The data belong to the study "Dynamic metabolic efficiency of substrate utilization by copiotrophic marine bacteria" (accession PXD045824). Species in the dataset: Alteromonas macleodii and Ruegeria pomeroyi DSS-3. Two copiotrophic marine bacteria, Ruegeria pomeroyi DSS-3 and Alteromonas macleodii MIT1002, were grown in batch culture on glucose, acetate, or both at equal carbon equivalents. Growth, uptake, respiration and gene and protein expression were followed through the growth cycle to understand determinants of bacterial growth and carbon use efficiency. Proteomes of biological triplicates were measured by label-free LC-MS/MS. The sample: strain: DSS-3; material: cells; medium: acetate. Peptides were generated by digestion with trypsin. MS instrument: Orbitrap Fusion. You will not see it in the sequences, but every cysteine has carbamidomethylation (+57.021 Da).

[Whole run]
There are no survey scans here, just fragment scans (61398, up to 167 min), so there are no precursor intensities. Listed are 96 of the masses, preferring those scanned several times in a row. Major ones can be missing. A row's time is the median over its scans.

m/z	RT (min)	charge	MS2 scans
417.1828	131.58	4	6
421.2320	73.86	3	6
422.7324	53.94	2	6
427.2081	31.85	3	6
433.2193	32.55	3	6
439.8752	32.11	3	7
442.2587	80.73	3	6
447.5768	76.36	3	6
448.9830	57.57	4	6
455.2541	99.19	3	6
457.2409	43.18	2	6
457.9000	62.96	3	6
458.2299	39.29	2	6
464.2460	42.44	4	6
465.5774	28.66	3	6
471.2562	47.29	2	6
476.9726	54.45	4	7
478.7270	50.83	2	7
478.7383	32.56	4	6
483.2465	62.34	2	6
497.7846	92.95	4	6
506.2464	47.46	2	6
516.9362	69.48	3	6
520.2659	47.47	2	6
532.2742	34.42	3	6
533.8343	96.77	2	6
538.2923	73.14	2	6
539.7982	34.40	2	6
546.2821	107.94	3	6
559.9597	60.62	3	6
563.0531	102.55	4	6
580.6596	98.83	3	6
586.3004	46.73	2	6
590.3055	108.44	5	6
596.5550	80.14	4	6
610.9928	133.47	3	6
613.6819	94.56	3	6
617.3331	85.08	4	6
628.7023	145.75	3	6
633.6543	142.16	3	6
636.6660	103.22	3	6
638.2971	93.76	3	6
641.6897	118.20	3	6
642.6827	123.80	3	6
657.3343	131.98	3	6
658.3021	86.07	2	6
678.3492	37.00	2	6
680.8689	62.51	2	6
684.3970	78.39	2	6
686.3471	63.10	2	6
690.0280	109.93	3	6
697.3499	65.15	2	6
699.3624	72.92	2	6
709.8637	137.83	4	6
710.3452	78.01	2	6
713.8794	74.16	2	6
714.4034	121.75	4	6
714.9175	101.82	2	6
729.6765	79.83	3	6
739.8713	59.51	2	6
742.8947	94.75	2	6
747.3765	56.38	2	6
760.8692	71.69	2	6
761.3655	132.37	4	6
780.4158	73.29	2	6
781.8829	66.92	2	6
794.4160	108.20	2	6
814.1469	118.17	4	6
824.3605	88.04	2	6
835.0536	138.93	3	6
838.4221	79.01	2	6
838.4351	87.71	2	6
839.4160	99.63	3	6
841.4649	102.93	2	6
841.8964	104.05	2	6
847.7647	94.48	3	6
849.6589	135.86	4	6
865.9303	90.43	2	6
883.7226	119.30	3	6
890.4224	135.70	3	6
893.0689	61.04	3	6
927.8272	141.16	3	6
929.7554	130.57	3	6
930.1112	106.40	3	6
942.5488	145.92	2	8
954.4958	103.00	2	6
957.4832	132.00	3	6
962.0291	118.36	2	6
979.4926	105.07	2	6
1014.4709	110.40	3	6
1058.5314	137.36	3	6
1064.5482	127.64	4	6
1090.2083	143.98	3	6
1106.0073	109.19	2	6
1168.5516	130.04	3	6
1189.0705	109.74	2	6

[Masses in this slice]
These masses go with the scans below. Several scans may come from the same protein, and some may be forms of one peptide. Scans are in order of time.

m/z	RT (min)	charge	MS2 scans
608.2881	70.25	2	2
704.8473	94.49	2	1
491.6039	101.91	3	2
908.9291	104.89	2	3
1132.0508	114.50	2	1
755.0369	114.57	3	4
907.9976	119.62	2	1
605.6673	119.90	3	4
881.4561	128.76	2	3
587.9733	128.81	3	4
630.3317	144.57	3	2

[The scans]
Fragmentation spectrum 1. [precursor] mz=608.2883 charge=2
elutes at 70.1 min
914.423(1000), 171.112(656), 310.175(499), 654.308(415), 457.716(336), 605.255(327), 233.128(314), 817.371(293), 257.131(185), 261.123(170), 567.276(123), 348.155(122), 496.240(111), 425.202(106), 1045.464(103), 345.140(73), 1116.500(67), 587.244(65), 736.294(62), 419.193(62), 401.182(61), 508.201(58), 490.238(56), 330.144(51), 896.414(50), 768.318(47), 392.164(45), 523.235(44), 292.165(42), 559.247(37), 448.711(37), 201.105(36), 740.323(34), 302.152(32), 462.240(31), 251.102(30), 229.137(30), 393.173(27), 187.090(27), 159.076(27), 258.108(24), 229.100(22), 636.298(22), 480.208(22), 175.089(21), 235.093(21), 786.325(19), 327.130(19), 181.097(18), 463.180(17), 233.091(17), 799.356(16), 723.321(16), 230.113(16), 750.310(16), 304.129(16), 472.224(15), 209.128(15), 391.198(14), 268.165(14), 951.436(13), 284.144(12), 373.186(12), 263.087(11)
Interpretation: VAMPYSAADYK, 0.99
Matched peaks:
914.423 → y8
171.112 → b2
310.175 → y2
654.308 → y6
457.716 → y8++
605.255 → int. PYSAAD
233.128 → int. PY-CO
817.371 → y7
261.123 → int. PY
567.276 → y5
348.155 → int. PYS
496.240 → y4
425.202 → y3
1045.464 → y9
345.140 → int. SAAD
1116.500 → y10
419.193 → int. PYSA
330.144 → int. PYS-H2O
896.414 → y8-H2O
392.164 → int. MPY
523.235 → y9++
292.165 → y2-H2O
448.711 → y8-H2O++
201.105 → int. MP-CO
302.152 → b3
251.102 → int. YS
393.173 → int. YSAA
159.076 → int. SA
258.108 → int. AAD
229.100 → int. MP
636.298 → y6-H2O
233.091 → int. YS-H2O
799.356 → y7-H2O
230.113 → int. SAA
284.144 → y5++

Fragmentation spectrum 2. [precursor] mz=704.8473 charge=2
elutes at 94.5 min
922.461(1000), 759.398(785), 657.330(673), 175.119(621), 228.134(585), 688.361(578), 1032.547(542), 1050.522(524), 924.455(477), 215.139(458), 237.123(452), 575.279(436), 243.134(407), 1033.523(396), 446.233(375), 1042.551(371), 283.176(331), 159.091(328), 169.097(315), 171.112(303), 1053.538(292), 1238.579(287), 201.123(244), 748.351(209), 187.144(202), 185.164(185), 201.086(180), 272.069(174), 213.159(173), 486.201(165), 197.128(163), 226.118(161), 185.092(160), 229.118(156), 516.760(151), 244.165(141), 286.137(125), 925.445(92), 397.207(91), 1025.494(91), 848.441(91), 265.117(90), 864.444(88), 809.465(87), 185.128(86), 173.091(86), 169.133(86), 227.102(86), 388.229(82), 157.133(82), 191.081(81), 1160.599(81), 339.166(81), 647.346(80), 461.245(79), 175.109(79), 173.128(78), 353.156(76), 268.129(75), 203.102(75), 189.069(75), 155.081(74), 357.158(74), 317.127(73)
Interpretation: GIGMQYALEAAER, 0.99
Matched peaks:
922.461 → y8
759.398 → y7
175.119 → y1
228.134 → b3
688.361 → y6
1050.522 → y9
575.279 → y5
446.233 → y4
171.112 → b2
1238.579 → y11
516.760 → y9-H2O++
317.127 → int. GMQ

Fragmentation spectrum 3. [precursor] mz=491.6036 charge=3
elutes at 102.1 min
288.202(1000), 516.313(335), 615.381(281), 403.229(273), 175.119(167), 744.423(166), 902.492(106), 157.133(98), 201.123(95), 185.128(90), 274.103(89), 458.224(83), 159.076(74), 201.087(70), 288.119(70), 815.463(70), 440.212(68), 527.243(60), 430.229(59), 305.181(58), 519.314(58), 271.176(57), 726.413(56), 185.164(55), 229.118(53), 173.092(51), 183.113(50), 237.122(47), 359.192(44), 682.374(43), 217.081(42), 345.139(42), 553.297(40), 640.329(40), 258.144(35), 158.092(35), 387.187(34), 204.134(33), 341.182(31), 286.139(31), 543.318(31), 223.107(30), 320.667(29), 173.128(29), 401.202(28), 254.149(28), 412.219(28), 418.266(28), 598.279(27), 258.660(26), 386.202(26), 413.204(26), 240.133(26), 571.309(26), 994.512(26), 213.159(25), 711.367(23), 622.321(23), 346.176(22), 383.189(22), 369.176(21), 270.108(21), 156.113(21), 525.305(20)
Interpretation: LATDGISAEVIDLR, 0.99
Matched peaks:
288.202 → y2
516.313 → y4
615.381 → y5
403.229 → y3
175.119 → y1
744.423 → y6
902.492 → y8
157.133 → a2
201.123 → int. IS
185.128 → b2
274.103 → int. TDG
458.224 → b5
159.076 → int. SA
201.087 → int. AE
288.119 → int. ATD
815.463 → y7
440.212 → b5-H2O
430.229 → a5
271.176 → y2-NH3
726.413 → y6-H2O
185.164 → int. VI-CO
229.118 → int. EV
173.092 → int. AT
183.113 → int. IS-H2O
217.081 → int. TD
345.139 → int. ATDG
553.297 → b6-H2O
640.329 → b7-H2O
258.144 → int. GIS
158.092 → y1-NH3
387.187 → int. TDGI
286.139 → int. DGI
173.128 → int. IS-CO
401.202 → b4
258.660 → y4++
386.202 → y3-NH3
240.133 → int. GIS-H2O
571.309 → b6
213.159 → int. VI
711.367 → b8-H2O
383.189 → b4-H2O
270.108 → int. ATD-H2O

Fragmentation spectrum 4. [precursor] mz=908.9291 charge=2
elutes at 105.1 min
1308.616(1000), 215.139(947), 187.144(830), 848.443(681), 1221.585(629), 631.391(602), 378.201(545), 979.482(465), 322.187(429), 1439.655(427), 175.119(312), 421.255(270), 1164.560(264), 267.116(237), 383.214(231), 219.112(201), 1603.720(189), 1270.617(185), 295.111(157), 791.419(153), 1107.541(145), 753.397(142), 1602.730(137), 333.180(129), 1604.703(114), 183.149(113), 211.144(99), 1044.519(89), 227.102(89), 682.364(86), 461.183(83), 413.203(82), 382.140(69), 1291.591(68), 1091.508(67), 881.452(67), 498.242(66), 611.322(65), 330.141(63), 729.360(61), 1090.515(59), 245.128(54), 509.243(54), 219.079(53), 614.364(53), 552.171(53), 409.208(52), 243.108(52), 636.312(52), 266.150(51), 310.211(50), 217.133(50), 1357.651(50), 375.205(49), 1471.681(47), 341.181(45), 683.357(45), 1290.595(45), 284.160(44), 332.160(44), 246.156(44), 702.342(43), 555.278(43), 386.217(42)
Interpretation: TLYMSGGQMGCPIVFR, 0.99
Matched peaks:
1308.616 → y12
215.139 → b2
187.144 → a2
848.443 → y7
1221.585 → y11
631.391 → y5
378.201 → b3
979.482 → y8
322.187 → y2
1439.655 → y13
175.119 → y1
421.255 → y3
1164.560 → y10
267.116 → int. YM-CO
1603.720 → y14 isotope
295.111 → int. YM
791.419 → y6
1107.541 → y9
1602.730 → y14
183.149 → int. PI-CO
211.144 → int. PI
382.140 → int. YMS
1291.591 → y12-NH3
330.141 → int. SGGQ
1090.515 → y9-NH3
509.243 → b4
219.079 → int. MS
614.364 → y5-NH3
243.108 → int. GGQ
310.211 → int. PIV
1290.595 → y12-H2O
Further peaks fit a co-eluting peptide: FPSVEAAVECYNSPEYQAALDHAR, 3+, precursor 908.75. Ions: b2 245.128, y2 246.156, b3 332.160, y3 383.214, y4 498.242, y5 611.322, y6 682.364, b7 702.342, y7 753.397, y8 881.452, y9 1044.519, y11 1270.617, y12 1357.651, y13 1471.681

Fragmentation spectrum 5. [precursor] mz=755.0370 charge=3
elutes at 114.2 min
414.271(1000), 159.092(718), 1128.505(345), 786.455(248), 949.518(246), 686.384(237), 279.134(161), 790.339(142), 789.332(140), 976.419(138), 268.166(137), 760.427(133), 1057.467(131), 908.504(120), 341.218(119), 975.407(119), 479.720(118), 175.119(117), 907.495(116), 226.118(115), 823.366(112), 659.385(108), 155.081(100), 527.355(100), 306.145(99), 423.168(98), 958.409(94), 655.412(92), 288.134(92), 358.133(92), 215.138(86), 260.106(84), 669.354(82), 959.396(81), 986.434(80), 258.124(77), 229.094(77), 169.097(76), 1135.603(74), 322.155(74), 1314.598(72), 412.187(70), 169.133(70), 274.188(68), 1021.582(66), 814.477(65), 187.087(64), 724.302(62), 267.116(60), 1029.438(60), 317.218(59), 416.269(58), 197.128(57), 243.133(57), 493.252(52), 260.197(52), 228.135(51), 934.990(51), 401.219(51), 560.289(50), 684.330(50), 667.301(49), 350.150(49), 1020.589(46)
Interpretation: VGAQHSQDYAAWYMQIPGLK, 0.99
Matched peaks:
414.271 → y4
159.092 → imm(W)
1128.505 → b11
786.455 → y7
949.518 → y8
268.166 → int. IPG
1057.467 → b10
823.366 → b8
155.081 → int. PG
527.355 → y5
306.145 → int. YAA
423.168 → int. YMQ
655.412 → y6
260.106 → int. MQ
986.434 → b9
258.124 → int. AW
1135.603 → y9
322.155 → int. WY-CO
1314.598 → b12
412.187 → b8++
317.218 → y3
493.252 → b5
260.197 → y2
228.135 → b3
350.150 → int. WY
Further peaks fit a co-eluting peptide: NNEVNLPTTGQALFTGSVAGLR, 3+, precursor 753.73. Ions: y1 175.119, b2 229.094, b3 358.133, y7 659.385, b6 684.330, y8 760.427, y9 907.495, y10 1020.589

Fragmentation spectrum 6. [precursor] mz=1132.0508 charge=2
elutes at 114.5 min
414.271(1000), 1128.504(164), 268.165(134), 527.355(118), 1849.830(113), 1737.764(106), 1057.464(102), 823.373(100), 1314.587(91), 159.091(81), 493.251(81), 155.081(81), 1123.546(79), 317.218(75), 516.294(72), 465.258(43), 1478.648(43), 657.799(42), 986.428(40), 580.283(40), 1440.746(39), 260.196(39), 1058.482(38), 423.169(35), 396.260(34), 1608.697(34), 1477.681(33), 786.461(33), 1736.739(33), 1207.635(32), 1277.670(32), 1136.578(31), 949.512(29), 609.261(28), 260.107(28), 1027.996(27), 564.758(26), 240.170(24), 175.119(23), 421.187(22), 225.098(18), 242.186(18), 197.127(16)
The same neutral mass as scan 5, at another charge and at about the same time. The peaks in common include that scan's b11, b12, y2, y3, y4, y5, y7 and y8.
Interpretation: VGAQHSQDYAAWYMQIPGLK, 0.99
Matched peaks:
414.271 → y4
1128.504 → b11
268.165 → int. IPG
527.355 → y5
1849.830 → b16
1057.464 → b10
823.373 → b8
1314.587 → b12
159.091 → imm(W)
493.251 → b5
155.081 → int. PG
1123.546 → p-NH3++
317.218 → y3
465.258 → a5
657.799 → b12++
986.428 → b9
580.283 → b6
1440.746 → y12
260.196 → y2
423.169 → int. YMQ
396.260 → y4-H2O
1608.697 → b14
786.461 → y7
1736.739 → b15
1277.670 → y11
949.512 → y8
260.107 → int. MQ
564.758 → b11++
421.187 → int. AWY
225.098 → int. HS
242.186 → y2-H2O

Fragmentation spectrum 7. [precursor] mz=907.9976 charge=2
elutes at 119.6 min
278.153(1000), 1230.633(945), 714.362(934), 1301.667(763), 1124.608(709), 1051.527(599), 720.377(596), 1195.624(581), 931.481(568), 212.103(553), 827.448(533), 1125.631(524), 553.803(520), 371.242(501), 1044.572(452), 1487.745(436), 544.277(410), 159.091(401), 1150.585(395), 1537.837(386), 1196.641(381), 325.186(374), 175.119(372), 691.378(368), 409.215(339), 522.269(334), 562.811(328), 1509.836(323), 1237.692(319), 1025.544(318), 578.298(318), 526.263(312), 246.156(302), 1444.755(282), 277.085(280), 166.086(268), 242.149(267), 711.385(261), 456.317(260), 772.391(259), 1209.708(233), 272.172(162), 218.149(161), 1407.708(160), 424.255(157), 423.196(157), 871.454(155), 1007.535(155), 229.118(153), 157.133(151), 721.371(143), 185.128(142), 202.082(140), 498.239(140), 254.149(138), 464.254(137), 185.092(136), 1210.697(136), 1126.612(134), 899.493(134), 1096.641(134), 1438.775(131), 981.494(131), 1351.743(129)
Interpretation: TLRPMDLPTVINSVMK, 0.99
Matched peaks:
278.153 → y2
714.362 → b6
1124.608 → b10
827.448 → b7
553.803 → b10-H2O++
371.242 → b3
1537.837 → b14
691.378 → y6
562.811 → b10++
1237.692 → b11
1025.544 → b9
578.298 → y5
1444.755 → y13
1209.708 → a11
1007.535 → b9-H2O
464.254 → y4
899.493 → p-NH3++
1438.775 → b13
1351.743 → b12
Further peaks fit a co-eluting peptide: TPHLGDVPYAVVM(ox)EPNLVVEYYAK, 3+, precursor 907.46. Ions: y2 218.149, y4 544.277, y6 772.391, y7 871.454, b10 1051.527, b11 1150.585

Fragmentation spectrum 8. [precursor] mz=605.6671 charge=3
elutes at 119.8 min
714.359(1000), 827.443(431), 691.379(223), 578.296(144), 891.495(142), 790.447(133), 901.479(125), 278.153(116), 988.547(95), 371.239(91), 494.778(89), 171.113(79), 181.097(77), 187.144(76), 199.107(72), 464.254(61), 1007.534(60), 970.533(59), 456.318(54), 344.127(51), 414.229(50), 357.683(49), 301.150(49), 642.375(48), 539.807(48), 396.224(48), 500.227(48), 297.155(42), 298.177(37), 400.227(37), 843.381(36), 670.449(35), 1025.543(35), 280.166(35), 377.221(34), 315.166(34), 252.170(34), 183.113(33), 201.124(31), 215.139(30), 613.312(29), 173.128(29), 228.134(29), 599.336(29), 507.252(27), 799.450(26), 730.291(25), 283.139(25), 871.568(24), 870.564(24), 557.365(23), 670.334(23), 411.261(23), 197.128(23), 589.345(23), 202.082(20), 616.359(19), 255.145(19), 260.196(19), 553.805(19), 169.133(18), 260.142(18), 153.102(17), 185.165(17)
The same neutral mass as scan 7, at another charge and at about the same time. Recurring here: that scan's b3, b6, b7, b9, y2, y4, y5 and y6.
Interpretation: TLRPMDLPTVINSVMK, 0.99
Matched peaks:
714.359 → b6
827.443 → b7
691.379 → y6
578.296 → y5
891.495 → y8
790.447 → y7
278.153 → y2
988.547 → y9
371.239 → b3
494.778 → y9++
171.113 → int. PT-CO
181.097 → int. PT-H2O
187.144 → a2
199.107 → int. PT
464.254 → y4
1007.534 → b9-H2O
970.533 → y9-H2O
344.127 → int. PMD
414.229 → b7++
357.683 → b6++
301.150 → int. NSV
500.227 → int. RPMD
297.155 → int. INS-H2O
298.177 → int. PTV
1025.543 → b9
280.166 → int. PTV-H2O
377.221 → y3
315.166 → int. INS
183.113 → int. TV-H2O
201.124 → int. TV
215.139 → b2
173.128 → int. TV-CO
228.134 → int. IN
599.336 → b5
799.450 → a7
283.139 → int. NSV-H2O
411.261 → int. LPTV
197.128 → b2-H2O
202.082 → int. NS
553.805 → b10-H2O++
260.142 → y2-H2O
Further peaks fit a co-eluting peptide: AGDKDADGLVSLLTPVIK, 3+, precursor 604.68. Ions: y2 260.196, y4 456.318, y5 557.365, y6 670.449, b9 843.381, y8 870.564

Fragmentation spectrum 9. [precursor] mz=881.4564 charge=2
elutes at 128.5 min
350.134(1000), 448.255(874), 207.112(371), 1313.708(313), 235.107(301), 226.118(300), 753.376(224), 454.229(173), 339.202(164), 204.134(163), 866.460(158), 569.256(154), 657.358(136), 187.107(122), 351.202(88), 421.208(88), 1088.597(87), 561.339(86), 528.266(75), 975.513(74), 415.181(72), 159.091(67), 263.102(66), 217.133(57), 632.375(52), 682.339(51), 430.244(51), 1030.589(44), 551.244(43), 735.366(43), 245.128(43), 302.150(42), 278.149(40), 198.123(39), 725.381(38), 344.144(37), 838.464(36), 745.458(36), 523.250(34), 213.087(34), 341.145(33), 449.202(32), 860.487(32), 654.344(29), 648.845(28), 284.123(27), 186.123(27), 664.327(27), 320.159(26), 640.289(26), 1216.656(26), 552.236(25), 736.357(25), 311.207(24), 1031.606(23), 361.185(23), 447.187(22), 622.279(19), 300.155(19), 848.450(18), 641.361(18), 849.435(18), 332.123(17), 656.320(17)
Interpretation: SFDVPQIDDLAIPFGK, 0.99
Matched peaks:
350.134 → b3
448.255 → y4
207.112 → a2
1313.708 → y12
235.107 → b2
226.118 → int. PQ
454.229 → int. PQID
339.202 → int. PQI
204.134 → y2
569.256 → int. PQIDD
657.358 → y12++
187.107 → y2-NH3
351.202 → y3
421.208 → a4
1088.597 → y10
561.339 → y5
975.513 → y9
415.181 → int. DDLA
263.102 → int. FD
217.133 → int. PF-CO
632.375 → y6
682.339 → int. PQIDDL
430.244 → y4-H2O
245.128 → int. PF
302.150 → int. PFG
198.123 → int. PQ-CO
344.144 → int. IDD
745.458 → y7
449.202 → b4
860.487 → y8
648.845 → y12-NH3++
186.123 → y2-H2O
1216.656 → y11
300.155 → int. DLA
332.123 → b3-H2O

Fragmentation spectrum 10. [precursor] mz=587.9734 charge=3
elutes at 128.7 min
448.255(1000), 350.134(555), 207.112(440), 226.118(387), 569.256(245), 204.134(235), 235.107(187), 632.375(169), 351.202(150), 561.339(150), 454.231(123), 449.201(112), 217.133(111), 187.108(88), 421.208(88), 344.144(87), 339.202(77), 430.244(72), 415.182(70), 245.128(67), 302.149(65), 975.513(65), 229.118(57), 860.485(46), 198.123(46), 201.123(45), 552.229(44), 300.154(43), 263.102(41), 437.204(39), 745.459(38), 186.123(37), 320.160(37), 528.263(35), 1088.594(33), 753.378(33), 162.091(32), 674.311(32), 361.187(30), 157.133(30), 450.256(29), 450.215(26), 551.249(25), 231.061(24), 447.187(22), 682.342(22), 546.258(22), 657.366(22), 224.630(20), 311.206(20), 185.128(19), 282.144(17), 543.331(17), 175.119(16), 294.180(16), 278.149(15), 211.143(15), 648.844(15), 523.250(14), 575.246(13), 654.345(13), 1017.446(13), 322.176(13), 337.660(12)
Same neutral mass as scan 9, in a different charge state and at about the same time. Shared peaks include scan 9's y3, y4, y5, y6, y7, y8, y9 and y10.
Interpretation: SFDVPQIDDLAIPFGK, 0.99
Matched peaks:
448.255 → y4
350.134 → b3
207.112 → a2
226.118 → int. PQ
569.256 → int. PQIDD
204.134 → y2
235.107 → b2
632.375 → y6
351.202 → y3
561.339 → y5
454.231 → int. PQID
449.201 → b4
217.133 → int. PF-CO
187.108 → y2-NH3
421.208 → a4
344.144 → int. IDD
339.202 → int. PQI
430.244 → y4-H2O
415.182 → int. DDLA
245.128 → int. PF
302.149 → int. PFG
975.513 → y9
229.118 → int. ID
860.485 → y8
198.123 → int. PQ-CO
201.123 → int. ID-CO
300.154 → int. DLA
263.102 → int. FD
745.459 → y7
186.123 → y2-H2O
1088.594 → y10
674.311 → b6
157.133 → int. LA-CO
231.061 → int. DD
682.342 → int. PQIDDL
546.258 → b5
224.630 → y4++
185.128 → int. LA
211.143 → int. IP
648.844 → y12-NH3++
1017.446 → b9

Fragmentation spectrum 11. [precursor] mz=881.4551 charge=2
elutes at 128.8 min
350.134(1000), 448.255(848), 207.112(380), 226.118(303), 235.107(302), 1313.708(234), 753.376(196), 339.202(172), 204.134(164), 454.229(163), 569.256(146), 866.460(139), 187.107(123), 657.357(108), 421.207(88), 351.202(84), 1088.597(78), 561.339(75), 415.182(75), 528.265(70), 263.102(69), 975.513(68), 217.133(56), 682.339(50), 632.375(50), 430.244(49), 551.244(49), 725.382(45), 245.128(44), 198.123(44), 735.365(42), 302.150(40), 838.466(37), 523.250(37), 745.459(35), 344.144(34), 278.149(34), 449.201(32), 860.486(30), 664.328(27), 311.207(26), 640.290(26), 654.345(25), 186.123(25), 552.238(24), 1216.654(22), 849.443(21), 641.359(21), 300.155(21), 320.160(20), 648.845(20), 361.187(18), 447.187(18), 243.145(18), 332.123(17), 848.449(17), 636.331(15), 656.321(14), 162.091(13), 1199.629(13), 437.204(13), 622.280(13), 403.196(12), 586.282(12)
Same precursor as scan 9 and at about the same time. Recurring here: scan 9's y6, y7, y8, y9, y10, y11, y12 and y12++.
Interpretation: SFDVPQIDDLAIPFGK, 0.99
Matched peaks:
350.134 → b3
448.255 → y4
207.112 → a2
226.118 → int. PQ
235.107 → b2
1313.708 → y12
339.202 → int. PQI
204.134 → y2
454.229 → int. PQID
569.256 → int. PQIDD
187.107 → y2-NH3
657.357 → y12++
421.207 → a4
351.202 → y3
1088.597 → y10
561.339 → y5
415.182 → int. DDLA
263.102 → int. FD
975.513 → y9
217.133 → int. PF-CO
682.339 → int. PQIDDL
632.375 → y6
430.244 → y4-H2O
245.128 → int. PF
198.123 → int. PQ-CO
302.150 → int. PFG
745.459 → y7
344.144 → int. IDD
449.201 → b4
860.486 → y8
186.123 → y2-H2O
1216.654 → y11
300.155 → int. DLA
648.845 → y12-NH3++
332.123 → b3-H2O
1199.629 → y11-NH3

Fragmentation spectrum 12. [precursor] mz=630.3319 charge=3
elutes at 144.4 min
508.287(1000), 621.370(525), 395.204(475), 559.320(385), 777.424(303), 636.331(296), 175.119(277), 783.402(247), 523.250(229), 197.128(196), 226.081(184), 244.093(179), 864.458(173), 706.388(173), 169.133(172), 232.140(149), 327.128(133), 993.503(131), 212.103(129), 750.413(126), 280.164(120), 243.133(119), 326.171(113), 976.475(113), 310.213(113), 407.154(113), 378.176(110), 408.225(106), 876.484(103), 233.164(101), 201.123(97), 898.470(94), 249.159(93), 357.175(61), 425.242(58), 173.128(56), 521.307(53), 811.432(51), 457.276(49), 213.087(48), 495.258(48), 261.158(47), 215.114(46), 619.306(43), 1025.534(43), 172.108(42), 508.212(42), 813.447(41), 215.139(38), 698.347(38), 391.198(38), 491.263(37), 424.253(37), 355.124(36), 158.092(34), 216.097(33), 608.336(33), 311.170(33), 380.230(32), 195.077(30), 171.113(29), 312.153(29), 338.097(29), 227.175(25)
Interpretation: DPNPVIFLENEILYGR, 0.99
Matched peaks:
508.287 → y4
621.370 → y5
395.204 → y3
636.331 → b6
175.119 → y1
783.402 → b7
523.250 → b5
197.128 → int. PV
226.081 → int. EN-H2O
244.093 → int. EN
864.458 → y7
169.133 → int. PV-CO
232.140 → y2
327.128 → b3
993.503 → y8
212.103 → int. PN
750.413 → y6
243.133 → int. LE
976.475 → y8-NH3
310.213 → int. PVI
407.154 → b4-NH3
378.176 → y3-NH3
408.225 → int. PNPV
233.164 → int. IF-CO
357.175 → int. LEN
521.307 → int. PNPVI
213.087 → b2
495.258 → a5
261.158 → int. IF
215.114 → y2-NH3
619.306 → b6-NH3
1025.534 → b9
215.139 → int. LE-CO
491.263 → y4-NH3
424.253 → int. NPVI
158.092 → y1-NH3
216.097 → int. EN-CO
608.336 → a6
311.170 → int. NPV
195.077 → b2-H2O
227.175 → int. IL
Further peaks fit a co-eluting peptide: LSPVEIMGALVAFPTVSR, 3+, precursor 629.69. Ions: b2 201.123, y5 559.320, y6 706.388, y7 777.424, b9 898.470

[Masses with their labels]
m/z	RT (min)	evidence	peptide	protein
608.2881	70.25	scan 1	VAMPYSAADYK	pdhB
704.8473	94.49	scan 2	GIGMQYALEAAER	pdhB
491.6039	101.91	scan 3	LATDGISAEVIDLR	pdhB
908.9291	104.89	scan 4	TLYMSGGQMGCPIVFR	pdhB
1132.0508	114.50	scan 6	VGAQHSQDYAAWYMQIPGLK	pdhB
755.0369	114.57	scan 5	VGAQHSQDYAAWYMQIPGLK	pdhB
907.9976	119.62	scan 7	TLRPMDLPTVINSVMK	pdhB
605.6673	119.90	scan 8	TLRPMDLPTVINSVMK	pdhB
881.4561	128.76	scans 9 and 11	SFDVPQIDDLAIPFGK	pdhB
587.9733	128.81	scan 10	SFDVPQIDDLAIPFGK	pdhB
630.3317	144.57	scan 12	DPNPVIFLENEILYGR	pdhB

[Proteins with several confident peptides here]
- Scans 1, 2, 3, 4, 5, 6, 7, 8, 9, 10, 11 and 12: 8 peptides of Pyruvate dehydrogenase E1 component subunit beta (pdhB, Q5LR88). These scans cover residues 234-249, 258-288, 297-328 and 344-386 of its 459 residues.